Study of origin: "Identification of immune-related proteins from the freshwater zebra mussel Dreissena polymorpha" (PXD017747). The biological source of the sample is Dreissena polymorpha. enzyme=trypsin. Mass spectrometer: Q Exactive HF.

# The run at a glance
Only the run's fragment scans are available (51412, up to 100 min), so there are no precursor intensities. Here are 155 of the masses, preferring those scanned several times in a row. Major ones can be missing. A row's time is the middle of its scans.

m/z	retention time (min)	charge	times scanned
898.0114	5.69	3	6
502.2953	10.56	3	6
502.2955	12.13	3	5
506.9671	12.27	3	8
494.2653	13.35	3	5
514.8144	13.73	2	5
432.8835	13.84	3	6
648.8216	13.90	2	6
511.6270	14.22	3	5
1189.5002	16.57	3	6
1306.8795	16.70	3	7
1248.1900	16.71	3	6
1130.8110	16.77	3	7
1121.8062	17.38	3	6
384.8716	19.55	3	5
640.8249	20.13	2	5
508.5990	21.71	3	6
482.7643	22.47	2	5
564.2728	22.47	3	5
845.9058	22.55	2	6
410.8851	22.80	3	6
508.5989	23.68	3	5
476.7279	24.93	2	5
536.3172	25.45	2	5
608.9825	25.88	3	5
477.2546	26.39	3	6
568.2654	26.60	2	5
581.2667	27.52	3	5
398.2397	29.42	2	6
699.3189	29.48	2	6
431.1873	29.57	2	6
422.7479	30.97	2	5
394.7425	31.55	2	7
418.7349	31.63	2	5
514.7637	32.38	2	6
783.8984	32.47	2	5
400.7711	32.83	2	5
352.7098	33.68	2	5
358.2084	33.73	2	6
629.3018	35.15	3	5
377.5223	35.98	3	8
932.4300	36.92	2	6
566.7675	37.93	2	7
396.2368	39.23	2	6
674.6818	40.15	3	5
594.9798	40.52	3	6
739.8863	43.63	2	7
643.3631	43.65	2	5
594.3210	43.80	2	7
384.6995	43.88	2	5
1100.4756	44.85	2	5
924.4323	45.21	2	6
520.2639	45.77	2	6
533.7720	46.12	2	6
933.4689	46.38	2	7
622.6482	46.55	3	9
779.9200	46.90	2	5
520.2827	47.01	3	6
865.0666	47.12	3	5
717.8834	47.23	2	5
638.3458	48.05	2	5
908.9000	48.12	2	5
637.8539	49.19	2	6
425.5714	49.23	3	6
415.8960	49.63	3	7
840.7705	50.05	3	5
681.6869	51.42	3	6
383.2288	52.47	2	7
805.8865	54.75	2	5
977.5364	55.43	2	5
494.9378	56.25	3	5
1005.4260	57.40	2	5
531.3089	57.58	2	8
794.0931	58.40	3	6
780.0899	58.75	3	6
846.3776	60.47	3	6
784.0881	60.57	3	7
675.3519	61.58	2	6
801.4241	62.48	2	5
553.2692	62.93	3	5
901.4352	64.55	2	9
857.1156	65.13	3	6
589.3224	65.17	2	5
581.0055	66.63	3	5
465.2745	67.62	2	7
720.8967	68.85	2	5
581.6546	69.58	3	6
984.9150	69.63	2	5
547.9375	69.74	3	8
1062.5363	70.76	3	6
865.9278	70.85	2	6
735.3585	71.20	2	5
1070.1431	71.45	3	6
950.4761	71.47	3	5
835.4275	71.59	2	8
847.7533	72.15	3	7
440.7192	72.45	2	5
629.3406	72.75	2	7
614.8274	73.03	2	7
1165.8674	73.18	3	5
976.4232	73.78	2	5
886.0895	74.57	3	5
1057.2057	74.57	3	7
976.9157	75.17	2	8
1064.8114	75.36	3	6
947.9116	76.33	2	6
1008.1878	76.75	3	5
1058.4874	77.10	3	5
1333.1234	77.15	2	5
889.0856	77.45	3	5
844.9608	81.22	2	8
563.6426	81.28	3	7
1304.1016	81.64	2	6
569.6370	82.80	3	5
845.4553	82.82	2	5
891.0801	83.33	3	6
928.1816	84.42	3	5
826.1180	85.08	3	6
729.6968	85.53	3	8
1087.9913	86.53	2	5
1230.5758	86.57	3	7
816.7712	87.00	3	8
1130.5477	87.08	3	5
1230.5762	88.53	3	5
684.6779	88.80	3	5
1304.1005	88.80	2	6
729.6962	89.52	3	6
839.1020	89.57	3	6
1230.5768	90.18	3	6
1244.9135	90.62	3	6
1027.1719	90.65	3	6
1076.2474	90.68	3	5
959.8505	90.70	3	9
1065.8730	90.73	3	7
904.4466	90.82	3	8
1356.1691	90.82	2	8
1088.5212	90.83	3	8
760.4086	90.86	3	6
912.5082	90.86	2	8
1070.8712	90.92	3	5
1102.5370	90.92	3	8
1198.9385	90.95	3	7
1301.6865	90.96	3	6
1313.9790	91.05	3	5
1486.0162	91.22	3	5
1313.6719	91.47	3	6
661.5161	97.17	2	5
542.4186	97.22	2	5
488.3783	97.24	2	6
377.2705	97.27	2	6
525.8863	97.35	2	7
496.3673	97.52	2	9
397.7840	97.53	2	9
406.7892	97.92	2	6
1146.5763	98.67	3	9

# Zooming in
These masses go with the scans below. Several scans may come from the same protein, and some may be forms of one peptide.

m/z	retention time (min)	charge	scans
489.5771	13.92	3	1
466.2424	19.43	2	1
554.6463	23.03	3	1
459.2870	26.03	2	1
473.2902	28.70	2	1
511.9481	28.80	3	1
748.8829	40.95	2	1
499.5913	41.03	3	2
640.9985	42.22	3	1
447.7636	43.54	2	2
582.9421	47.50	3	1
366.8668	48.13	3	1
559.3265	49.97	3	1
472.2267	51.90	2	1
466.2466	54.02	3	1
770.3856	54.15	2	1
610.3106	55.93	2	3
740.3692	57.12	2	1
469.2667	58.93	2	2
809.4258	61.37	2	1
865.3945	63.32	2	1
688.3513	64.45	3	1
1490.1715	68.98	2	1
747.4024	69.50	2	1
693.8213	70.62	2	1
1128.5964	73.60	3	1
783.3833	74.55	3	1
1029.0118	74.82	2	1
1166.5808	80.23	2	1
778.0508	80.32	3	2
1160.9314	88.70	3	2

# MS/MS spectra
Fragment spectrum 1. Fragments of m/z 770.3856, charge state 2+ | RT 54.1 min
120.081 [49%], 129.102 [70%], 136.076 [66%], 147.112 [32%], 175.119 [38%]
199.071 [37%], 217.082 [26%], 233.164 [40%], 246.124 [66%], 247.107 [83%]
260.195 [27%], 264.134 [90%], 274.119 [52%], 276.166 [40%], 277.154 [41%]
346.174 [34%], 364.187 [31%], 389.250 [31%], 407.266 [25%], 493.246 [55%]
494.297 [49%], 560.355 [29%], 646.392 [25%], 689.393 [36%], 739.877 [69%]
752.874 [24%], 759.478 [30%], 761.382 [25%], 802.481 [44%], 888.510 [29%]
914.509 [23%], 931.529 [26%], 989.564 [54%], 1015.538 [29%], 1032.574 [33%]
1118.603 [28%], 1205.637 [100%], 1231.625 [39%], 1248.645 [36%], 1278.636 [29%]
Assignment: QYSETELEK[Carbamyl]ITR (high, 90%)
Source protein: glutamate dehydrogenase [NAD(P)(+)] (DPMN_024306, A0A9D4LPJ0)
Peaks accounted for: y(1) 175.12 | y(2) 276.17 | y(3) 389.25 | y(4) 560.36 | y(5) 689.39 | y(6) 802.48 | y(7) 931.53 | y(8) 1032.57 | y(10) 1248.65 | y(7)-17 914.51 | y(8)-17 1015.54 | y(10)-17 1231.63 | b(2)-18 274.12 | a(2) 264.13 | precursor-18^2 761.38 | imm(Y) 136.08

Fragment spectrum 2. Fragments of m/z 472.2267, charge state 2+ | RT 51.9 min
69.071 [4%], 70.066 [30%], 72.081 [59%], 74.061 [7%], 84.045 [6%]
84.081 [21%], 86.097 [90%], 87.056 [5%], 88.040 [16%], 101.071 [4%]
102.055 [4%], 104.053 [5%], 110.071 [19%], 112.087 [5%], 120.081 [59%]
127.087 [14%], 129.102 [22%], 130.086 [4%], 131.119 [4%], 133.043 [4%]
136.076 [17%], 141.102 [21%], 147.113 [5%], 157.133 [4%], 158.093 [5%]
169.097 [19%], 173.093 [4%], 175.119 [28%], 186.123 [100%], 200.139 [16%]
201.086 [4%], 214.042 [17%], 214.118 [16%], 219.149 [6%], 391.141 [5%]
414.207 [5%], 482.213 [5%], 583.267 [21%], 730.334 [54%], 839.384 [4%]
Assignment: NVFTC[Carbamidomethyl]FR (high, 90%)
Source protein: Ras GTPase-activating protein nGAP (DPMN_151703, A0A9D4FFV1)
Peaks accounted for: y(1) 175.12 | y(3) 482.21 | y(4) 583.27 | y(5) 730.33 | b(2) 214.12 | y(1)-17 158.09 | a(1) 87.06 | a(2) 186.12 | imm(V) 72.08 | imm(T) 74.06 | imm(R-17) 112.09 | imm(F) 120.08 | imm(C(cam)) 133.04

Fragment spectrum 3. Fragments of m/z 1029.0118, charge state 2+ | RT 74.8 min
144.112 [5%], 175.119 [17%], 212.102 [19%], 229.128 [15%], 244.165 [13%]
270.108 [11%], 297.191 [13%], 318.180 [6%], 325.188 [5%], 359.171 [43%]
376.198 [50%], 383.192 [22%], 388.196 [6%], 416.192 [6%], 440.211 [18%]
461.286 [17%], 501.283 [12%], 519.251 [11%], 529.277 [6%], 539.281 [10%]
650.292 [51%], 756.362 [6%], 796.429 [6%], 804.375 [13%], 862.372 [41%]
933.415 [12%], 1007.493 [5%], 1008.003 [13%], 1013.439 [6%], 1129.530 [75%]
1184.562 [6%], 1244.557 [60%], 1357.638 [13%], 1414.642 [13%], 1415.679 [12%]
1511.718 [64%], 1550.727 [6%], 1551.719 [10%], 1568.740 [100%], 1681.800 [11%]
Assignment: K[Carbamyl]GFIGPGIDVPAPDMGTGER (moderate, 65%); [Carbamyl]-KGFIGPGIDVPAPDMGTGER (very low, 20%)
These differ only in where the modification sits.
Source protein: glutamate dehydrogenase [NAD(P)(+)] (DPMN_024306, A0A9D4LPJ0)
Peaks accounted for, assuming the first: y(1) 175.12 | y(5) 519.25 | y(6) 650.29 | y(8) 862.37 | y(9) 933.42 | y(11) 1129.53 | y(12) 1244.56 | y(13) 1357.64 | y(15) 1511.72 | y(15)^2 756.36 | y(16) 1568.74 | b(2) 229.13 | b(3) 376.20 | y(10)-17 1013.44 | y(16)-18 1550.73 | y(16)-17 1551.72 | b(2)-17 212.10 | b(3)-17 359.17 | b(5)-17 529.28 | b(8)-17 796.43 | a(1) 144.11 | int. GFI 318.18 | int. IGPG 325.19 | int. PGID 383.19

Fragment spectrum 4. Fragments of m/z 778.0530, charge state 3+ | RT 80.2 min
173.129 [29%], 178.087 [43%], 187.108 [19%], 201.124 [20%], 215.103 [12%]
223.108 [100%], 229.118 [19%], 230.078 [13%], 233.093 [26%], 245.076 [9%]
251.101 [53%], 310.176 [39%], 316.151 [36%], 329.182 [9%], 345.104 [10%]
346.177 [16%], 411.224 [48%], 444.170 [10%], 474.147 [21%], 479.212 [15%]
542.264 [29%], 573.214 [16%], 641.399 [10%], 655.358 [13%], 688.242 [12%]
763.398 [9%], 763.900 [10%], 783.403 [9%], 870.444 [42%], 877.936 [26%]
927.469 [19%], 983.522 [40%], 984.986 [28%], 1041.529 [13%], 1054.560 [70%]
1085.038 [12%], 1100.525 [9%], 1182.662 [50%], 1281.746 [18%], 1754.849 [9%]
Assignment: YSLDVNDDEVKALSQLMTYK (very high, 99%)
Source protein: glutamate dehydrogenase [NAD(P)(+)] (DPMN_024306, A0A9D4LPJ0)
Peaks accounted for: y(2) 310.18 | y(3) 411.22 | y(4) 542.26 | y(5) 655.36 | y(6) 783.40 | y(7) 870.44 | y(8) 983.52 | y(9) 1054.56 | y(10) 1182.66 | y(11) 1281.75 | y(13)^2 763.40 | y(15) 1754.85 | y(15)^2 877.94 | y(16)^2 927.47 | y(17)^2 984.99 | y(18)^2 1041.53 | y(19)^2 1085.04 | b(2) 251.10 | b(4) 479.21 | b(2)-18 233.09 | b(3)-18 346.18 | a(2) 223.11 | int. SL-28 173.13 | int. DV-28 187.11 | int. SL 201.12 | int. DV 215.10 | int. LD 229.12 | int. ND 230.08 | int. DE 245.08 | int. SLD 316.15 | int. LSQ 329.18 | int. NDD 345.10 | int. DVND 444.17 | int. NDDE 474.15 | y(13)^2 iso1 763.90

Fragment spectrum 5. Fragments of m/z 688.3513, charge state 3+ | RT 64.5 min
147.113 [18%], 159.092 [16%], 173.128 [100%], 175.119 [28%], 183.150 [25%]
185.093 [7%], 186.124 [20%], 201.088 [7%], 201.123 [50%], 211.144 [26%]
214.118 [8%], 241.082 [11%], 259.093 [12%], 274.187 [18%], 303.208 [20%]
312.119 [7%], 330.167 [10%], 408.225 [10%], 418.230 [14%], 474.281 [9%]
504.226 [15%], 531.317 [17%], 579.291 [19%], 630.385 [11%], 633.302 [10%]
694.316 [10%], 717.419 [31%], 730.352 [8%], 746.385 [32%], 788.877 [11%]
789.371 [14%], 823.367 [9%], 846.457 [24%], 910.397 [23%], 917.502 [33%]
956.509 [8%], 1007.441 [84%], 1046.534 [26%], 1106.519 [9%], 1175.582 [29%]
Assignment: FGKN[Deamidated]GGAIPIVPSEDFEQR isolated at M+1 (high, 90%)
Source protein: glutamate dehydrogenase [NAD(P)(+)] (DPMN_024306, A0A9D4LPJ0)
Peaks accounted for: y(1) 175.12 | y(4) 579.29 | y(5) 694.32 | y(6) 823.37 | y(7) 910.40 | y(8) 1007.44 | y(8)^2 504.23 | y(9) 1106.52 | b(7) 633.30 | b(8) 746.39 | b(10) 956.51

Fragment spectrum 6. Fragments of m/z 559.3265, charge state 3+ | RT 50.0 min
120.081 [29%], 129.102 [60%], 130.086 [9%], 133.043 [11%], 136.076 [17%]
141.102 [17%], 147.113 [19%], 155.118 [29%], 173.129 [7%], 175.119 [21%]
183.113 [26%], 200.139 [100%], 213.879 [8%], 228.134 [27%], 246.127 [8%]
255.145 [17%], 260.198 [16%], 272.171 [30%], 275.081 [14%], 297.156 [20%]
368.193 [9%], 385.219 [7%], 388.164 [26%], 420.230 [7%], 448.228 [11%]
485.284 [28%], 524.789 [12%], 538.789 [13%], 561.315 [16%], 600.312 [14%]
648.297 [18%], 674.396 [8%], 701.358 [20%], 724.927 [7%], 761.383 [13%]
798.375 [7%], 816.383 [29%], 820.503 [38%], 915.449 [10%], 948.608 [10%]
Assignment: NILNC[Carbamidomethyl]IKPVNHIIK (high, 90%)
Source protein: glutamate dehydrogenase [NAD(P)(+)] (DPMN_024306, A0A9D4LPJ0)
Peaks accounted for: y(1) 147.11 | y(2) 260.20 | y(7) 820.50 | y(8) 948.61 | y(12)^2 724.93 | b(2) 228.13 | y(1)-18 129.10 | y(1)-17 130.09 | b(7)-17^2 420.23 | a(2) 200.14 | int. LNC[Carbamidomethyl] 388.16 | int. PVNH 448.23 | int. PVNHI 561.32 | int. PVNHII 674.40 | imm(C(cam)) 133.04

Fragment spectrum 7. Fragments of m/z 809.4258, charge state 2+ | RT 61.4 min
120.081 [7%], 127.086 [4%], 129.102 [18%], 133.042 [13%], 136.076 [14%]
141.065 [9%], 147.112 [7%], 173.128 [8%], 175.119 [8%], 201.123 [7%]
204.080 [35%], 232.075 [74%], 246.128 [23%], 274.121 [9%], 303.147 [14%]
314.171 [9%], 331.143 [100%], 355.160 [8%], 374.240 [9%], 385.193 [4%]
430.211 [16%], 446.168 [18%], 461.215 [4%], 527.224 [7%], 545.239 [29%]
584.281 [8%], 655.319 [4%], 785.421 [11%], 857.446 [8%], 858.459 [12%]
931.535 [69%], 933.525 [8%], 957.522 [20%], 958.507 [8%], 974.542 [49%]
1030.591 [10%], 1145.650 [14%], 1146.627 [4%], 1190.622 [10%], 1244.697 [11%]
Assignment: C[Carbamidomethyl]AVVDVPFGGAK[Carbamyl]AGVK (very low, 35%)
Source protein: glutamate dehydrogenase [NAD(P)(+)] (DPMN_024306, A0A9D4LPJ0), if the peptide is right
Peaks accounted for: y(1) 147.11 | y(4) 374.24 | y(10) 974.54 | b(2) 232.08 | b(3) 331.14 | b(4) 430.21 | b(5) 545.24 | y(1)-18 129.10 | y(10)-17 957.52 | b(5)-18 527.22 | a(1) 133.04 | a(2) 204.08 | a(3) 303.15 | int. VVD 314.17 | imm(F) 120.08

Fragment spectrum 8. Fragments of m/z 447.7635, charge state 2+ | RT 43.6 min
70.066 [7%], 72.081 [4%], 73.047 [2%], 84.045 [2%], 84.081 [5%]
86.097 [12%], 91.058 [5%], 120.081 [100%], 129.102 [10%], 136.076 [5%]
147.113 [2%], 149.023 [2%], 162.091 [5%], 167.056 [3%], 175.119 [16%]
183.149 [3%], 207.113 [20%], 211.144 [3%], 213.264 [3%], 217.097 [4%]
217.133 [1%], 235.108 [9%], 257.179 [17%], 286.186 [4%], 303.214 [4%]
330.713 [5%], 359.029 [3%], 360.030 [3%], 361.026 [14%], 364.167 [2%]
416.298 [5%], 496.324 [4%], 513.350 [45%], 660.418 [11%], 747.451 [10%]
Assignment: FSFPIKR (very high, 99%)
Source protein: glutamate dehydrogenase [NAD(P)(+)] (DPMN_024306, A0A9D4LPJ0)
Peaks accounted for: y(1) 175.12 | y(2) 303.21 | y(3) 416.30 | y(4) 513.35 | y(4)^2 257.18 | y(5) 660.42 | y(5)^2 330.71 | y(6) 747.45 | b(2) 235.11 | y(2)-17 286.19 | y(4)-17 496.32 | b(2)-18 217.10 | b(3)-18 364.17 | a(2) 207.11 | int. PI-28 183.15 | int. PI 211.14 | imm(P) 70.07 | imm(K-17) 84.08 | imm(L/I) 86.10 | imm(F) 120.08

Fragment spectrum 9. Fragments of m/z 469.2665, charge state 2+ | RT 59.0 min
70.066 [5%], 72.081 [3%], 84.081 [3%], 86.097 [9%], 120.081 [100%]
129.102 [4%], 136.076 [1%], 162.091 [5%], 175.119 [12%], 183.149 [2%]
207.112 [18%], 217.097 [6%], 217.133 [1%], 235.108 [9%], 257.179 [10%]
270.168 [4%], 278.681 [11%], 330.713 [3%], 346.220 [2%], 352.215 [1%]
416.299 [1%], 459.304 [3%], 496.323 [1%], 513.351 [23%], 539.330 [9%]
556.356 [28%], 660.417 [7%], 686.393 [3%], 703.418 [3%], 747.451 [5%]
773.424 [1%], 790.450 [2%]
Compared with scan 8, the neutral mass is about 43.01 Da heavier. Recurring here: that scan's b(2) and y(1). Shifted by that mass, divided by the ion's charge: that scan's y(2) to 346.22, y(3) to 459.30, y(4) to 556.36, y(4)^2 to 278.68, y(5) to 703.42.
Assignment: FSFPIK[Carbamyl]R (high, 90%)
Source protein: glutamate dehydrogenase [NAD(P)(+)] (DPMN_024306, A0A9D4LPJ0)
Peaks accounted for: y(1) 175.12 | y(2) 346.22 | y(3) 459.30 | y(4) 556.36 | y(4)^2 278.68 | y(5) 703.42 | y(5)^2 352.22 | y(6) 790.45 | b(2) 235.11 | y(4)-17 539.33 | y(4)-17^2 270.17 | y(5)-17 686.39 | y(6)-17 773.42 | b(2)-18 217.10 | a(2) 207.11 | imm(P) 70.07 | imm(L/I) 86.10 | imm(F) 120.08

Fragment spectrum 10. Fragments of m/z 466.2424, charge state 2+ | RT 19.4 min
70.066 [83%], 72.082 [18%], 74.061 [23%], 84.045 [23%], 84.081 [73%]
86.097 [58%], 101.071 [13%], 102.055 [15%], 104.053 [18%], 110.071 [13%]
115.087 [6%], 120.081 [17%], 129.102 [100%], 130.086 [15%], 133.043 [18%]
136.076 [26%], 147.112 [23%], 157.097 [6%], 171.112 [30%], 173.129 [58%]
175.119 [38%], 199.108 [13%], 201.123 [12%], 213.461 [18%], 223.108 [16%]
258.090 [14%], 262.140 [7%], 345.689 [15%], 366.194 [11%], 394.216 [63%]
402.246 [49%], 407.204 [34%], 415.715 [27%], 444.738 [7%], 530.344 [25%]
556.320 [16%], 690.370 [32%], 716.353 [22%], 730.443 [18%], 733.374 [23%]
Assignment: [Carbamyl]-TPC[Carbamidomethyl]KGGIR (moderate, 65%); TPC[Carbamidomethyl]K[Carbamyl]GGIR (very low, 20%)
These differ only in where the modification sits.
Source protein: glutamate dehydrogenase [NAD(P)(+)] (DPMN_024306, A0A9D4LPJ0)
Peaks accounted for, assuming the first: y(1) 175.12 | y(4) 402.25 | y(5) 530.34 | y(6) 690.37 | y(6)^2 345.69 | y(7)^2 394.22 | imm(P) 70.07 | imm(T) 74.06 | imm(K-17) 84.08 | imm(L/I) 86.10 | imm(C(cam)) 133.04

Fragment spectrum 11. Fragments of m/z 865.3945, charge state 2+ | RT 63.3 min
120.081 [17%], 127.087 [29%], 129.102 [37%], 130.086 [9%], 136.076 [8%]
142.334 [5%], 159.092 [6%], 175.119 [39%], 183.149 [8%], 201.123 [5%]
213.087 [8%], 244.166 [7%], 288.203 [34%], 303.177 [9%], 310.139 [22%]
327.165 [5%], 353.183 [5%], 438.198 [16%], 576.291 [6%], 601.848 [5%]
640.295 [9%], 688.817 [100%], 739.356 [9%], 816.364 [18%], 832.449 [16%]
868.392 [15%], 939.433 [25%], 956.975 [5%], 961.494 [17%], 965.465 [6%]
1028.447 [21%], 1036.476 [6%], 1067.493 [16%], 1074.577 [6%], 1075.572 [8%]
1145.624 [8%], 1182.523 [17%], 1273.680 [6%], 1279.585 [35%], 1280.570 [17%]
Assignment: [Gln->pyro-Glu]-QELPPDQAEYC[Carbamidomethyl]IQR (very high, 99%)
Source protein: F-actin cross-linking protein (DPMN_090261, A0A9D4KXE1)
Peaks accounted for: y(1) 175.12 | y(2) 303.18 | y(4) 576.29 | y(5) 739.36 | y(6) 868.39 | y(7) 939.43 | y(8) 1067.49 | y(9) 1182.52 | y(10) 1279.59 | y(10)^2 640.30 | y(11)^2 688.82 | a(2) 213.09 | int. PPD 310.14 | int. PPDQ 438.20 | imm(Y) 136.08

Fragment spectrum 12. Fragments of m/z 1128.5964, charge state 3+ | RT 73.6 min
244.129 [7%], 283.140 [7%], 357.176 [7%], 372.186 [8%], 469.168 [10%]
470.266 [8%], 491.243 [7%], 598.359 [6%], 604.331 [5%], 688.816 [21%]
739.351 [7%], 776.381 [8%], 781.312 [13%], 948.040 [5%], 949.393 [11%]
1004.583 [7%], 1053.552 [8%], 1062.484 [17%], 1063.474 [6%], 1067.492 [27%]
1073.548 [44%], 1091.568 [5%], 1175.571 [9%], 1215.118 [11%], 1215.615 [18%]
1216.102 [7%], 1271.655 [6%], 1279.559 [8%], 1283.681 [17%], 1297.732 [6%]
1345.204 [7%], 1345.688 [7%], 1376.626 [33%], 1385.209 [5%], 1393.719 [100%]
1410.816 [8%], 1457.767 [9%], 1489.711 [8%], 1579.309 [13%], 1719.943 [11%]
Against scan 11, the neutral mass is about 1653.99 Da heavier. Recurring here: that scan's y(5), y(8) and y(11)^2.
Assignment: ILAGDKPFITAQILRQELPPDQAEYC[Carbamidomethyl]IQR (high, 90%)
Source protein: F-actin cross-linking protein (DPMN_090261, A0A9D4KXE1)
Peaks accounted for: y(5) 739.35 | y(8) 1067.49 | y(11) 1376.63 | y(11)^2 688.82 | y(12) 1489.71 | y(20)^2 1215.12 | y(21)^2 1271.66 | y(22)^2 1345.20 | y(23)^2 1393.72 | y(24)^2 1457.77 | y(27)^2 1579.31 | b(5) 470.27 | b(6) 598.36 | b(17)^2 948.04 | b(18)^2 1004.58 | y(23)-17^2 1385.21 | int. DK 244.13 | int. LAGD 357.18 | int. AGDK 372.19 | y(20)^2 iso1 1215.62

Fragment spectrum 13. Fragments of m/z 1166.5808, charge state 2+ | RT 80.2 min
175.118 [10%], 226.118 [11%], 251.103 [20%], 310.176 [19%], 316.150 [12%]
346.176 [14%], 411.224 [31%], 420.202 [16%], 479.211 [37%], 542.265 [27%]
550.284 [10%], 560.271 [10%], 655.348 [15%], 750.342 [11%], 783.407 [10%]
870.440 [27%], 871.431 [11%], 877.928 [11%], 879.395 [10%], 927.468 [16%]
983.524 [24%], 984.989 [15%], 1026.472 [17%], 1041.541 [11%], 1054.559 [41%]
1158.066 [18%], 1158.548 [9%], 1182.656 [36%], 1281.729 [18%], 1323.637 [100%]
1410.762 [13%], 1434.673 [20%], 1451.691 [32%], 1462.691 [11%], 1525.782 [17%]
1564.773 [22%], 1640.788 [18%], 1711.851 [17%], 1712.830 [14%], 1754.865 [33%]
Same neutral mass as scan 4, in a different charge state and at about the same time. The peaks in common include that scan's y(8), y(9), y(10), y(11), y(15), y(15)^2, y(16)^2 and y(17)^2.
Assignment: YSLDVNDDEVKALSQLMTYK (high, 90%)
Source protein: glutamate dehydrogenase [NAD(P)(+)] (DPMN_024306, A0A9D4LPJ0)
Peaks accounted for: y(2) 310.18 | y(3) 411.22 | y(4) 542.27 | y(5) 655.35 | y(6) 783.41 | y(7) 870.44 | y(8) 983.52 | y(9) 1054.56 | y(10) 1182.66 | y(11) 1281.73 | y(12) 1410.76 | y(13) 1525.78 | y(15) 1754.87 | y(15)^2 877.93 | y(16)^2 927.47 | y(17)^2 984.99 | b(2) 251.10 | b(4) 479.21 | b(3)-18 346.18 | b(5)-18 560.27 | precursor-17^2 1158.07 | int. SLD 316.15
Likely interfering peptide: LGTEGYFIQPTVFSGVTDNMR, 2+, precursor 1166.57. Ions: y(1) 175.12 | y(3) 420.20 | y(8) 879.40 | y(9) 1026.47 | y(12) 1323.64 | y(13) 1451.69 | y(14) 1564.77 | y(15) 1711.85

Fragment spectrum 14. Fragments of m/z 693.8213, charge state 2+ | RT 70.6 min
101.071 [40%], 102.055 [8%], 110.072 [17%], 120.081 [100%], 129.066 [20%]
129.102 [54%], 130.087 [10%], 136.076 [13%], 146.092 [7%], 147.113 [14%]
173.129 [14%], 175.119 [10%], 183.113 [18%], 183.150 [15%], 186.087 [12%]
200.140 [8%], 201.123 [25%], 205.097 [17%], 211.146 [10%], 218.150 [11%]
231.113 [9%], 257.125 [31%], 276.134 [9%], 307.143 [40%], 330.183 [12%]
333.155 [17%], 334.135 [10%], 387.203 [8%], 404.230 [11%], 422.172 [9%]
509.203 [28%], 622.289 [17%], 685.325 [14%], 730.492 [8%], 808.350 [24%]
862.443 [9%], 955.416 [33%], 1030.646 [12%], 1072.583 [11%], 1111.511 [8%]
Assignment: none found

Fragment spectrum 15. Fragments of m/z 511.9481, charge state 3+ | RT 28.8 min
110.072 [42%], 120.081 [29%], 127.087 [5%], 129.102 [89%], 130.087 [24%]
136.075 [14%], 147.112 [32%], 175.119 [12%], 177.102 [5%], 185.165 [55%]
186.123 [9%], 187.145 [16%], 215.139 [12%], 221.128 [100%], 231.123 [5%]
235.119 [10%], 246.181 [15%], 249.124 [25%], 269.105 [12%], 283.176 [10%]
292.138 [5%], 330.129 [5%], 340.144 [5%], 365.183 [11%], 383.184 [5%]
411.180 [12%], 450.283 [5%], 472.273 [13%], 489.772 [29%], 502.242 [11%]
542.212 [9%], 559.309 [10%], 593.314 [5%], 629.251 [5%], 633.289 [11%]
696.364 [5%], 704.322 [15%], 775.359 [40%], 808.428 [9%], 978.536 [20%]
Assignment: LVDDLPGKHSPEVK (high, 90%)
Source protein: glutamate dehydrogenase [NAD(P)(+)] (DPMN_024306, A0A9D4LPJ0)
Peaks accounted for: y(1) 147.11 | y(2) 246.18 | y(4) 472.27 | y(5) 559.31 | y(6) 696.36 | y(9) 978.54 | y(9)^2 489.77 | y(1)-18 129.10 | y(1)-17 130.09 | a(2) 185.17 | int. PGK 283.18 | int. VDD 330.13 | imm(H) 110.07

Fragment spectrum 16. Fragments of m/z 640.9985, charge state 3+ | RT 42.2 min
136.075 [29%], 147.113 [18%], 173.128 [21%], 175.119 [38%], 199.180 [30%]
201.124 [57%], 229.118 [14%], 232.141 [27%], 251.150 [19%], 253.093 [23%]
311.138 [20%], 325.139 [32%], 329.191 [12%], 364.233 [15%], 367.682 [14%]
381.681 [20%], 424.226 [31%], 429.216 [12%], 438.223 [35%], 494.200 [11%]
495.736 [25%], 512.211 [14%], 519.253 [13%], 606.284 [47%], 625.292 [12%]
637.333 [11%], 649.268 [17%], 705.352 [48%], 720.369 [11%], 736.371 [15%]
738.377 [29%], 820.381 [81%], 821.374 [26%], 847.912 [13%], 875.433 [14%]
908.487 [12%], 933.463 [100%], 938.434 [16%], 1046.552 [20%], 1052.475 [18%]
Assignment: ILHDTASHIIDVSSAEGR (very high, 99%)
Source protein: Ragulator complex protein LAMTOR1 (DPMN_114457, A0A9D4KK56)
Peaks accounted for: y(1) 175.12 | y(2) 232.14 | y(5) 519.25 | y(6) 606.28 | y(7) 705.35 | y(8) 820.38 | y(9) 933.46 | y(10) 1046.55 | y(16)^2 847.91 | b(3) 364.23 | b(7) 738.38 | b(8) 875.43 | b(8)^2 438.22 | b(7)-18 720.37 | b(8)-18^2 429.22 | b(14)-18^2 736.37 | a(2) 199.18 | int. ID-28 201.12 | int. ID 229.12 | int. LH 251.15 | int. HD 253.09

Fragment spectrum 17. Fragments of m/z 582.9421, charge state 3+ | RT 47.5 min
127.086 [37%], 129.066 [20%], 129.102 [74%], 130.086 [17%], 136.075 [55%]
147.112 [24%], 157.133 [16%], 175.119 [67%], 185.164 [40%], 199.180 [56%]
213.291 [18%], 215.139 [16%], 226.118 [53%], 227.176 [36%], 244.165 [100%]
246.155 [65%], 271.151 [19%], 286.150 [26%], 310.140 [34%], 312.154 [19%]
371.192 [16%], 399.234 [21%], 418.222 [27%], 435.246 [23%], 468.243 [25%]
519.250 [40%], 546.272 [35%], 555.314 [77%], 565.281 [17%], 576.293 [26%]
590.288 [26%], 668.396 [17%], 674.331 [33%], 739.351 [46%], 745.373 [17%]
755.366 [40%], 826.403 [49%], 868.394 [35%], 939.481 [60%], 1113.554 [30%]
Relative to scan 11, the neutral mass is about 17.03 Da heavier. The peaks in common include that scan's y(1), y(4), y(5) and y(6).
Assignment: QELPPDQAEYC[Carbamidomethyl]IQR (very high, 99%)
Source protein: F-actin cross-linking protein (DPMN_090261, A0A9D4KXE1)
Peaks accounted for: y(1) 175.12 | y(4) 576.29 | y(5) 739.35 | y(6) 868.39 | b(3) 371.19 | b(4) 468.24 | y(2)-17 286.15 | y(3)-17 399.23 | int. PPD 310.14 | imm(Y) 136.08

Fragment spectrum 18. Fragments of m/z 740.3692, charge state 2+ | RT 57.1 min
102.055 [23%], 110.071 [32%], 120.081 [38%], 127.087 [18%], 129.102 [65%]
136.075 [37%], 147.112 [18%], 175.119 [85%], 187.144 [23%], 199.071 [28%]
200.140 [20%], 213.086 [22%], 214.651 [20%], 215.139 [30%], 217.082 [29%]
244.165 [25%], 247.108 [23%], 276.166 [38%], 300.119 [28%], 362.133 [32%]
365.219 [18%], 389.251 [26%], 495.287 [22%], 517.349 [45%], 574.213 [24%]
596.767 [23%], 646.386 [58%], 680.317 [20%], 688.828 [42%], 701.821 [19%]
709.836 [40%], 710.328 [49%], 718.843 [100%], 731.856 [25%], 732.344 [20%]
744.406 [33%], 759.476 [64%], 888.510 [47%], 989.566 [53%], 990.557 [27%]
Against scan 1, the neutral mass is about 60.03 Da lighter. Shared peaks include that scan's y(1), y(2) and y(3).
Assignment: [Gln->pyro-Glu]-QYSETELEKITR (very high, 99%)
Source protein: glutamate dehydrogenase [NAD(P)(+)] (DPMN_024306, A0A9D4LPJ0)
Peaks accounted for: y(1) 175.12 | y(2) 276.17 | y(3) 389.25 | y(4) 517.35 | y(5) 646.39 | y(6) 759.48 | y(7) 888.51 | y(8) 989.57 | y(8)^2 495.29 | b(3) 362.13 | b(5)-18 574.21 | a(2) 247.11 | precursor-17^2 731.86 | int. IT-28 187.14 | int. SE-18 199.07 | int. IT 215.14 | int. SE 217.08 | imm(E) 102.06 | imm(Y) 136.08

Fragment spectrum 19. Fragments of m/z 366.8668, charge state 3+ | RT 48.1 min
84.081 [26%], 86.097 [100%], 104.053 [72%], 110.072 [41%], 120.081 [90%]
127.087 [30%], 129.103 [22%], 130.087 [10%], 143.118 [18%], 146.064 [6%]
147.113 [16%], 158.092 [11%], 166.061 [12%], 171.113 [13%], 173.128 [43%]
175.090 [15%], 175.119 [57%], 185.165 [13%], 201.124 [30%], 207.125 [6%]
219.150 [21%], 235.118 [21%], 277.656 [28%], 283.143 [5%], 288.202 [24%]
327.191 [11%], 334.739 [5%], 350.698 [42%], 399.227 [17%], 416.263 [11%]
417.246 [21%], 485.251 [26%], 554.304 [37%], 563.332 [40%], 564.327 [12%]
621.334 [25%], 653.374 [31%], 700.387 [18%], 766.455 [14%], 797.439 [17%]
Assignment: VAMPHFLQR (very high, 98%)
Source protein: Ras GTPase-activating protein nGAP (DPMN_151703, A0A9D4FFV1)
Peaks accounted for: y(1) 175.12 | y(3) 416.26 | y(4) 563.33 | y(5) 700.39 | y(5)^2 350.70 | y(6) 797.44 | y(6)^2 399.23 | b(2) 171.11 | y(1)-17 158.09 | a(2) 143.12 | int. PH-28 207.13 | int. PH 235.12 | imm(L/I) 86.10 | imm(M) 104.05 | imm(H) 110.07 | imm(F) 120.08

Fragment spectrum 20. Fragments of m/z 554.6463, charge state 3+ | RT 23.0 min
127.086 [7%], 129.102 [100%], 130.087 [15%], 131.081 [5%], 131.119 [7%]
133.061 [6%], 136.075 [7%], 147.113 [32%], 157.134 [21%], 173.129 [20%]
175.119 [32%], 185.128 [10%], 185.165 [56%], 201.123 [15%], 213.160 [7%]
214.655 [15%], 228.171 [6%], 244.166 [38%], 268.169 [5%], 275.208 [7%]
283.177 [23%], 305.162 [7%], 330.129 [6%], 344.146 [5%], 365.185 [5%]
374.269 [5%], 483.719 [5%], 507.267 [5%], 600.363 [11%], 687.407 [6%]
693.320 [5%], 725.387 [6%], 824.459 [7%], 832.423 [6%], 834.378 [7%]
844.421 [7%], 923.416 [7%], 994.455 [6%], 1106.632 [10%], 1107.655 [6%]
Compared with scan 15, this peptide measures about 128.09 Da heavier. Shared peaks include scan 15's y(1). Moved by the same mass: that scan's y(2) to 374.27 (y(3) here), y(4) to 600.36 (y(5) here), y(5) to 687.41 (y(6) here), y(6) to 824.46 (y(7) here), y(9) to 1106.63 (y(10) here).
Assignment: LVDDLPGKHSPEVKK (very high, 99%)
Source protein: glutamate dehydrogenase [NAD(P)(+)] (DPMN_024306, A0A9D4LPJ0)
Peaks accounted for: y(1) 147.11 | y(2) 275.21 | y(3) 374.27 | y(5) 600.36 | y(6) 687.41 | y(7) 824.46 | y(10) 1106.63 | y(13)^2 725.39 | b(2) 213.16 | y(1)-18 129.10 | y(1)-17 130.09 | a(2) 185.17 | int. PGK 283.18 | int. VDD 330.13 | int. DDL 344.15 | int. PGKHS 507.27

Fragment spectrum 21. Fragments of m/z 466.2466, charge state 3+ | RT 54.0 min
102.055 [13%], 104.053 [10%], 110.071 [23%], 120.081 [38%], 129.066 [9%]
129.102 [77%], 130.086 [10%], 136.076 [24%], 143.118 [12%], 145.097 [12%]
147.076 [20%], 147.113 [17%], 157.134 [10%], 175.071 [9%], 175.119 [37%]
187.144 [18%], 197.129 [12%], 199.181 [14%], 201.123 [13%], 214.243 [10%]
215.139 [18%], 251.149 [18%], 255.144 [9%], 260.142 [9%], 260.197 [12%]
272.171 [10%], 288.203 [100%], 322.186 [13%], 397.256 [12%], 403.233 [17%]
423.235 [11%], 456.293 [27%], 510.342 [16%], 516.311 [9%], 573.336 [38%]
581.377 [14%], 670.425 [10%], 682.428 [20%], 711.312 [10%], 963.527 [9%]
Assignment: SAM[Oxidation]KYNLGLDLR (very high, 99%)
Source protein: glutamate dehydrogenase [NAD(P)(+)] (DPMN_024306, A0A9D4LPJ0)
Peaks accounted for: y(1) 175.12 | y(2) 288.20 | y(3) 403.23 | y(4) 516.31 | y(5) 573.34 | y(8) 963.53 | b(6) 711.31 | imm(M) 104.05 | imm(Y) 136.08

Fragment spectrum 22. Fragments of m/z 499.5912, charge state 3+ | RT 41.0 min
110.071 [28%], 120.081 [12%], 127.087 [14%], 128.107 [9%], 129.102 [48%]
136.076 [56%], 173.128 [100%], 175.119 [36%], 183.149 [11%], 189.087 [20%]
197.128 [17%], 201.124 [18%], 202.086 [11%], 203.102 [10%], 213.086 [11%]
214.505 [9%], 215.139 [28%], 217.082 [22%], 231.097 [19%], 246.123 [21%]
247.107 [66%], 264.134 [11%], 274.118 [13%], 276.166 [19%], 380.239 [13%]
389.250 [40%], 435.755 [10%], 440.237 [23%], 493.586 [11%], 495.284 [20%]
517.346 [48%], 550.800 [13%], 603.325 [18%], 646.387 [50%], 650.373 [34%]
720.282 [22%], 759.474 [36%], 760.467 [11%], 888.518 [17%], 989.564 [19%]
Relative to scan 18, this peptide measures about 17.03 Da heavier. Recurring here: scan 18's y(2), y(3), y(4), y(5), y(6), y(7), y(8) and y(8)^2.
Assignment: QYSETELEKITR (very high, 99%)
Source protein: glutamate dehydrogenase [NAD(P)(+)] (DPMN_024306, A0A9D4LPJ0)
Peaks accounted for: y(1) 175.12 | y(2) 276.17 | y(3) 389.25 | y(4) 517.35 | y(5) 646.39 | y(6) 759.47 | y(6)^2 380.24 | y(7) 888.52 | y(8) 989.56 | y(8)^2 495.28 | y(10)^2 603.33 | y(7)-18^2 435.76 | y(9)-18^2 550.80 | b(2)-18 274.12 | b(6)-18 720.28 | a(2) 264.13 | precursor-18^3 493.59 | int. SE-28 189.09 | int. IT-18 197.13 | int. ET-28 203.10 | int. ET-18 213.09 | int. IT 215.14 | int. SE 217.08 | int. ET 231.10 | imm(Y) 136.08

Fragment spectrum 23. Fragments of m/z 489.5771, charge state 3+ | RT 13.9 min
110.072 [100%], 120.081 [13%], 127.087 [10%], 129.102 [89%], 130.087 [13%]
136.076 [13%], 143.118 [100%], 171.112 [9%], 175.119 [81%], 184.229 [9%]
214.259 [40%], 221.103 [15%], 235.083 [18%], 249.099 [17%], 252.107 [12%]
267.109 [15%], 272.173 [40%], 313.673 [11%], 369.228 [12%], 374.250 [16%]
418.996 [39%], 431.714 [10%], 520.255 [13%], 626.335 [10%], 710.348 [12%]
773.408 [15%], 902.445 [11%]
Assignment: GIEQHEFHDKAR (very high, 99%)
Source protein: Ragulator complex protein LAMTOR1 (DPMN_114457, A0A9D4KK56)
Peaks accounted for: y(1) 175.12 | y(3) 374.25 | y(5) 626.34 | y(5)^2 313.67 | y(6) 773.41 | y(7) 902.45 | y(8)^2 520.26 | b(2) 171.11 | a(2) 143.12 | int. HE-18 249.10 | int. HE 267.11 | imm(H) 110.07 | imm(F) 120.08

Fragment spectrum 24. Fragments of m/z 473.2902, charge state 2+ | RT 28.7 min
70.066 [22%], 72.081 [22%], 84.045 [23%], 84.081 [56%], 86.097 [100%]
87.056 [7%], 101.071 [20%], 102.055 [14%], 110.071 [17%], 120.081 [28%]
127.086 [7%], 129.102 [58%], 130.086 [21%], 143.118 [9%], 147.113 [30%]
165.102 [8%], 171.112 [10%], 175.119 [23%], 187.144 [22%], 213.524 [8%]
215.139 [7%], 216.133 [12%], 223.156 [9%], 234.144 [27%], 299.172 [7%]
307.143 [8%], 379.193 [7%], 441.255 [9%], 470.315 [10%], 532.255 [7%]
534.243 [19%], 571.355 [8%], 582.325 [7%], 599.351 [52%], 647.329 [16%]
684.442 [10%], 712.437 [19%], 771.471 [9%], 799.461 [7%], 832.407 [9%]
Assignment: RLTVELSK (high, 95%)
Source protein: glutamate dehydrogenase [NAD(P)(+)] (DPMN_024306, A0A9D4LPJ0)
Peaks accounted for: y(1) 147.11 | y(2) 234.14 | b(4) 470.32 | b(5) 599.35 | b(6) 712.44 | b(7) 799.46 | y(1)-18 129.10 | y(1)-17 130.09 | y(2)-18 216.13 | y(7)-18 771.47 | b(5)-17 582.33 | a(5) 571.36 | a(6) 684.44 | int. LT-28 187.14 | int. LT 215.14 | imm(V) 72.08 | imm(E-18) 84.05 | imm(K-17) 84.08 | imm(L/I) 86.10 | imm(E) 102.06

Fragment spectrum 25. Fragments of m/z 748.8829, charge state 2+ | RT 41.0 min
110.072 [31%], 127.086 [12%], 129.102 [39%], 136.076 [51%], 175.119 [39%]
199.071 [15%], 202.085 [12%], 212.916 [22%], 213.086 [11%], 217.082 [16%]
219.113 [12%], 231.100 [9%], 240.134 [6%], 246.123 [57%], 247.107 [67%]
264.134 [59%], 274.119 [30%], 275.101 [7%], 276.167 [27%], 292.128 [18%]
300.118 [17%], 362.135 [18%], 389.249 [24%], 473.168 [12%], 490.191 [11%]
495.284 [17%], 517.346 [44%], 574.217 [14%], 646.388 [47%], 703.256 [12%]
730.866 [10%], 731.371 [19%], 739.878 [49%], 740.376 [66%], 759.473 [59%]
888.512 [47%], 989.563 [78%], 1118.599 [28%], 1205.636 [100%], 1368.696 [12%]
Same neutral mass as scan 22, at another charge and at about the same time. Recurring here: scan 22's y(2), y(3), y(4), y(5), y(6), y(7), y(8) and y(8)^2.
Assignment: QYSETELEKITR (very high, 99%)
Source protein: glutamate dehydrogenase [NAD(P)(+)] (DPMN_024306, A0A9D4LPJ0)
Peaks accounted for: y(1) 175.12 | y(2) 276.17 | y(3) 389.25 | y(4) 517.35 | y(5) 646.39 | y(6) 759.47 | y(7) 888.51 | y(8) 989.56 | y(8)^2 495.28 | y(9) 1118.60 | y(10) 1205.64 | y(11) 1368.70 | b(2) 292.13 | b(2)-18 274.12 | b(2)-17 275.10 | b(3)-17 362.14 | b(4)-18 490.19 | a(2) 264.13 | precursor-18^2 739.88 | precursor-17^2 740.38 | int. SE-18 199.07 | int. SE 217.08 | imm(Y) 136.08

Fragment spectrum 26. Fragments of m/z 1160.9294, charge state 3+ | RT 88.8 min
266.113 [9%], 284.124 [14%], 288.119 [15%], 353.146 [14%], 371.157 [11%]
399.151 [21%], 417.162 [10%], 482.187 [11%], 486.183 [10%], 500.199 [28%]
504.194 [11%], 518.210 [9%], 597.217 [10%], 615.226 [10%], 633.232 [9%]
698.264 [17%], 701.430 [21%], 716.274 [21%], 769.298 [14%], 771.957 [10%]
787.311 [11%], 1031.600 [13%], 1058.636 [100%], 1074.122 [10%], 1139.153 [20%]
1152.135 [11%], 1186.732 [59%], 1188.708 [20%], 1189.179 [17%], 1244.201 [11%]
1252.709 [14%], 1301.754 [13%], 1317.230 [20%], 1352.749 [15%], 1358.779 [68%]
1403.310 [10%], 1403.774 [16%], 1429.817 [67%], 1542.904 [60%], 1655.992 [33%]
Assignment: no reliable match

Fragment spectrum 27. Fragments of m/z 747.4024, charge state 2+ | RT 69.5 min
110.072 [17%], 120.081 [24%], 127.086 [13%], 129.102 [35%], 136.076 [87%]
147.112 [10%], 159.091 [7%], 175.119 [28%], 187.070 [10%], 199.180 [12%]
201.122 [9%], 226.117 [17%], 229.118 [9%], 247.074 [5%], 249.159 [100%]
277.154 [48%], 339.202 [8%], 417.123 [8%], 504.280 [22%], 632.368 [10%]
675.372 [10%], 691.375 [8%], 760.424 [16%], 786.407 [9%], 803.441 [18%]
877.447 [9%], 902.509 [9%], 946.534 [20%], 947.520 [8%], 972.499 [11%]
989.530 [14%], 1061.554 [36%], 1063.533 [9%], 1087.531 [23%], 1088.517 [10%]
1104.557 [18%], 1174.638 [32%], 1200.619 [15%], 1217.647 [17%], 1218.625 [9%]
Assignment: YLLDSVQK[Carbamyl]SLER (high, 90%)
Source protein: glutamate dehydrogenase [NAD(P)(+)] (DPMN_024306, A0A9D4LPJ0)
Peaks accounted for: y(1) 175.12 | y(4) 504.28 | y(5) 675.37 | y(6) 803.44 | y(7) 902.51 | y(8) 989.53 | y(9) 1104.56 | y(10) 1217.65 | b(2) 277.15 | b(6) 691.38 | y(6)-17 786.41 | y(9)-17 1087.53 | y(10)-17 1200.62 | b(8)-18 972.50 | a(2) 249.16 | int. SL 201.12 | int. LD 229.12 | imm(Y) 136.08

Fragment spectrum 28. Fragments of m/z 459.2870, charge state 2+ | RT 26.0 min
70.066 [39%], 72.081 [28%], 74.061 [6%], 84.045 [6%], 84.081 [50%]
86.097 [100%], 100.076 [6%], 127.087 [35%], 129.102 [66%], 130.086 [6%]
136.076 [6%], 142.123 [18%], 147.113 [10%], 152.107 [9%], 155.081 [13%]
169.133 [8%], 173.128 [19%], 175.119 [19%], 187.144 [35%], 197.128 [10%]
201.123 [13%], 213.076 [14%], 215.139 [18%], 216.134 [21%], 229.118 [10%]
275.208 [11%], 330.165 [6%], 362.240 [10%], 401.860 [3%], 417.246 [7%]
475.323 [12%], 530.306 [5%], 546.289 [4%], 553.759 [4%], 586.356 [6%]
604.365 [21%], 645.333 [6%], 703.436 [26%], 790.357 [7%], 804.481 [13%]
Assignment: LTVELSKK (very high, 99%)
Source protein: glutamate dehydrogenase [NAD(P)(+)] (DPMN_024306, A0A9D4LPJ0)
Peaks accounted for: y(1) 147.11 | y(2) 275.21 | y(3) 362.24 | y(4) 475.32 | y(5) 604.37 | y(6) 703.44 | y(7) 804.48 | b(2) 215.14 | y(1)-18 129.10 | y(1)-17 130.09 | y(5)-18 586.36 | b(2)-18 197.13 | a(2) 187.14 | int. TV-28 173.13 | int. TV 201.12 | int. SK 216.13 | int. VE 229.12 | int. TVE 330.17 | imm(V) 72.08 | imm(T) 74.06 | imm(E-18) 84.05 | imm(K-17) 84.08 | imm(L/I) 86.10

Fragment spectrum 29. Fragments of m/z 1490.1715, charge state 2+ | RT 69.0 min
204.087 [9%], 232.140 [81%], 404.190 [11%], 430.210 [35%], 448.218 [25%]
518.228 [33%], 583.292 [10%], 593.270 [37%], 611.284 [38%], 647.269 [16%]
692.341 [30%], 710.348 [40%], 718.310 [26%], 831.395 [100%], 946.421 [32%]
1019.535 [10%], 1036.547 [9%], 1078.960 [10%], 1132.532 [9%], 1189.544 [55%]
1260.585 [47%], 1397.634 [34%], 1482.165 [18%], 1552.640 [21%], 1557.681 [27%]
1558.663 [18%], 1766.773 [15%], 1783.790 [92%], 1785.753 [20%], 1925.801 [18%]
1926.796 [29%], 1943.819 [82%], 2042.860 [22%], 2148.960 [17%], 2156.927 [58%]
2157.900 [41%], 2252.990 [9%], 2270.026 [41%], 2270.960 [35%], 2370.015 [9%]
Assignment: GAFTAYVINVC[Carbamidomethyl]PEC[Carbamidomethyl]HAGSVDLAENGDGR (very high, 99%)
Source protein: Uncharacterized protein (DPMN_131114, A0A9D4H414)
Peaks accounted for: y(2) 232.14 | y(4) 404.19 | y(5) 518.23 | y(6) 647.27 | y(7) 718.31 | y(8) 831.40 | y(9) 946.42 | y(11) 1132.53 | y(12) 1189.54 | y(13) 1260.59 | y(14) 1397.63 | y(15) 1557.68 | y(17) 1783.79 | y(18) 1943.82 | y(19) 2042.86 | y(20) 2156.93 | y(20)^2 1078.96 | y(21) 2270.03 | b(5) 448.22 | b(6) 611.28 | b(7) 710.35 | b(10) 1036.55 | b(20) 2148.96 | y(17)-17 1766.77 | y(18)-18 1925.80 | y(18)-17 1926.80 | y(21)-17 2252.99 | b(5)-18 430.21 | b(6)-18 593.27 | b(7)-18 692.34 | b(10)-17 1019.54 | a(6) 583.29

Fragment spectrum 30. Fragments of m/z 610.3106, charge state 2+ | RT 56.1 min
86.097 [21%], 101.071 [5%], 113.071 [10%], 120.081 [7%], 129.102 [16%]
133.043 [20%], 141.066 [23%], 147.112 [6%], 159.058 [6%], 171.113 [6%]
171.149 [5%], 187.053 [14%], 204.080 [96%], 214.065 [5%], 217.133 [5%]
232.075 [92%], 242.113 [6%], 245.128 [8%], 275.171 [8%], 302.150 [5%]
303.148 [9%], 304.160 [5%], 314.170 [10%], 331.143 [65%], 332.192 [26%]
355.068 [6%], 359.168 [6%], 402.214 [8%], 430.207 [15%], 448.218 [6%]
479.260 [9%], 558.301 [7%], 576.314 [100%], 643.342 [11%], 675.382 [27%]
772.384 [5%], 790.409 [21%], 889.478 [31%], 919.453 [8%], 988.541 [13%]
Assignment: C[Carbamidomethyl]AVVDVPFGGAK (very high, 99%)
Source protein: glutamate dehydrogenase [NAD(P)(+)] (DPMN_024306, A0A9D4LPJ0)
Peaks accounted for: y(1) 147.11 | y(3) 275.17 | y(4) 332.19 | y(5) 479.26 | y(6) 576.31 | y(7) 675.38 | y(8) 790.41 | y(9) 889.48 | y(10) 988.54 | b(2) 232.08 | b(3) 331.14 | b(4) 430.21 | y(1)-18 129.10 | b(2)-18 214.07 | a(1) 133.04 | a(2) 204.08 | a(3) 303.15 | a(4) 402.21 | int. AV 171.11 | int. PF-28 217.13 | int. PF 245.13 | int. PFG 302.15 | int. VVD 314.17 | int. PFGG 359.17 | imm(F) 120.08

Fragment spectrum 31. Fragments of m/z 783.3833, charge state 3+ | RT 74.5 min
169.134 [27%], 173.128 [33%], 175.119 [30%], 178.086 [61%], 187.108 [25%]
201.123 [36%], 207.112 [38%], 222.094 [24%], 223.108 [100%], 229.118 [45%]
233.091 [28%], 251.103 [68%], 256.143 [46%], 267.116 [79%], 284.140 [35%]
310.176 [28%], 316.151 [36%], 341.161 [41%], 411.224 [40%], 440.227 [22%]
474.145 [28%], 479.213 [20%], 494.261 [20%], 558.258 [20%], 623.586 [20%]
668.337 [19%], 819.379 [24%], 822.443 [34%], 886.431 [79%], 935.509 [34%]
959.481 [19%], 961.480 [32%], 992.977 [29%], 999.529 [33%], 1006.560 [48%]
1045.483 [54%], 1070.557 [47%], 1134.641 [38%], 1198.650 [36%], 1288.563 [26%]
Against scan 13, the neutral mass is about 15.98 Da heavier. Recurring here: that scan's b(2), b(4), y(2) and y(3). Moved by the same mass, divided by the ion's charge: that scan's y(4) to 558.26, y(7) to 886.43, y(9) to 1070.56, y(10) to 1198.65, y(17)^2 to 992.98.
Assignment: YSLDVNDDEVKALSQLM[Oxidation]TYK (very high, 99%)
Source protein: glutamate dehydrogenase [NAD(P)(+)] (DPMN_024306, A0A9D4LPJ0)
Peaks accounted for: y(2) 310.18 | y(3) 411.22 | y(4) 558.26 | y(7) 886.43 | y(8) 999.53 | y(9) 1070.56 | y(10) 1198.65 | y(17)^2 992.98 | b(2) 251.10 | b(4) 479.21 | y(4)-64 494.26 | y(9)-64 1006.56 | b(2)-18 233.09 | a(2) 223.11 | int. SLD 316.15 | int. NDDE 474.15

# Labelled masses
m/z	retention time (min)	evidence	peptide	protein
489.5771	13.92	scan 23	GIEQHEFHDKAR	Ragulator complex protein LAMTOR1 (A0A9D4KK56)
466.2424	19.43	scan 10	[Carbamyl]-TPC[Carbamidomethyl]KGGIR (site uncertain)	glutamate dehydrogenase [NAD(P)(+)] (A0A9D4LPJ0)
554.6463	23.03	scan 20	LVDDLPGKHSPEVKK	glutamate dehydrogenase [NAD(P)(+)] (A0A9D4LPJ0)
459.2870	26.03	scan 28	LTVELSKK	glutamate dehydrogenase [NAD(P)(+)] (A0A9D4LPJ0)
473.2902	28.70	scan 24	RLTVELSK	glutamate dehydrogenase [NAD(P)(+)] (A0A9D4LPJ0)
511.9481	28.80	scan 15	LVDDLPGKHSPEVK	glutamate dehydrogenase [NAD(P)(+)] (A0A9D4LPJ0)
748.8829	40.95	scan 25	QYSETELEKITR	glutamate dehydrogenase [NAD(P)(+)] (A0A9D4LPJ0)
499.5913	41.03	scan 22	QYSETELEKITR	glutamate dehydrogenase [NAD(P)(+)] (A0A9D4LPJ0)
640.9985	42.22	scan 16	ILHDTASHIIDVSSAEGR	Ragulator complex protein LAMTOR1 (A0A9D4KK56)
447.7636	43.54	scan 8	FSFPIKR	glutamate dehydrogenase [NAD(P)(+)] (A0A9D4LPJ0)
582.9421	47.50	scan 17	QELPPDQAEYC[Carbamidomethyl]IQR	F-actin cross-linking protein (A0A9D4KXE1)
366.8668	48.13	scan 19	VAMPHFLQR	Ras GTPase-activating protein nGAP (A0A9D4FFV1)
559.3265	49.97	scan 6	NILNC[Carbamidomethyl]IKPVNHIIK	glutamate dehydrogenase [NAD(P)(+)] (A0A9D4LPJ0)
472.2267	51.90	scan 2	NVFTC[Carbamidomethyl]FR	Ras GTPase-activating protein nGAP (A0A9D4FFV1)
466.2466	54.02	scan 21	SAM[Oxidation]KYNLGLDLR	glutamate dehydrogenase [NAD(P)(+)] (A0A9D4LPJ0)
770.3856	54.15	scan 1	QYSETELEK[Carbamyl]ITR	glutamate dehydrogenase [NAD(P)(+)] (A0A9D4LPJ0)
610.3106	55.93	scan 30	C[Carbamidomethyl]AVVDVPFGGAK	glutamate dehydrogenase [NAD(P)(+)] (A0A9D4LPJ0)
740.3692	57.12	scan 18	[Gln->pyro-Glu]-QYSETELEKITR	glutamate dehydrogenase [NAD(P)(+)] (A0A9D4LPJ0)
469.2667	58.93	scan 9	FSFPIK[Carbamyl]R	glutamate dehydrogenase [NAD(P)(+)] (A0A9D4LPJ0)
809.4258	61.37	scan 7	C[Carbamidomethyl]AVVDVPFGGAK[Carbamyl]AGVK (only a guess)	glutamate dehydrogenase [NAD(P)(+)] (A0A9D4LPJ0), if the peptide is right
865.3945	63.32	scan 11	[Gln->pyro-Glu]-QELPPDQAEYC[Carbamidomethyl]IQR	F-actin cross-linking protein (A0A9D4KXE1)
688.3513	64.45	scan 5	FGKN[Deamidated]GGAIPIVPSEDFEQR isolated at M+1	glutamate dehydrogenase [NAD(P)(+)] (A0A9D4LPJ0)
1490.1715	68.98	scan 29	GAFTAYVINVC[Carbamidomethyl]PEC[Carbamidomethyl]HAGSVDLAENGDGR	Uncharacterized protein (A0A9D4H414)
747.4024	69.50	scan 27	YLLDSVQK[Carbamyl]SLER	glutamate dehydrogenase [NAD(P)(+)] (A0A9D4LPJ0)
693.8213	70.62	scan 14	unassigned	-
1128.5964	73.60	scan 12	ILAGDKPFITAQILRQELPPDQAEYC[Carbamidomethyl]IQR	F-actin cross-linking protein (A0A9D4KXE1)
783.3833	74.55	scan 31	YSLDVNDDEVKALSQLM[Oxidation]TYK	glutamate dehydrogenase [NAD(P)(+)] (A0A9D4LPJ0)
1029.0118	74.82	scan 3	K[Carbamyl]GFIGPGIDVPAPDMGTGER (site uncertain)	glutamate dehydrogenase [NAD(P)(+)] (A0A9D4LPJ0)
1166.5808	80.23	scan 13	YSLDVNDDEVKALSQLMTYK	glutamate dehydrogenase [NAD(P)(+)] (A0A9D4LPJ0)
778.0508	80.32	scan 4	YSLDVNDDEVKALSQLMTYK	glutamate dehydrogenase [NAD(P)(+)] (A0A9D4LPJ0)
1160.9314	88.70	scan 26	unassigned	-

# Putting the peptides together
- Scans 1, 3, 4, 5, 6, 8, 9, 10, 13, 15, 18, 20, 21, 22, 24, 25, 27, 28, 30 and 31: 14 peptides of glutamate dehydrogenase [NAD(P)(+)] (DPMN_024306, A0A9D4LPJ0). These scans cover residues 70-84, 89-109, 129-168, 177-216, 450-461, 463-481 and 509-520 of its 543 residues. Scan 7 may belong here too.
- Scans 2 and 19: 2 peptides of Ras GTPase-activating protein nGAP (DPMN_151703, A0A9D4FFV1). These scans cover residues 376-384 and 413-419 of its 1224 residues.
- Scans 11, 12 and 17: 2 peptides of F-actin cross-linking protein (DPMN_090261, A0A9D4KXE1). These scans cover residues 833-861 of its 927 residues.
- Scans 16 and 23: 2 peptides of Ragulator complex protein LAMTOR1 (DPMN_114457, A0A9D4KK56). These scans cover residues 64-93 of its 169 residues.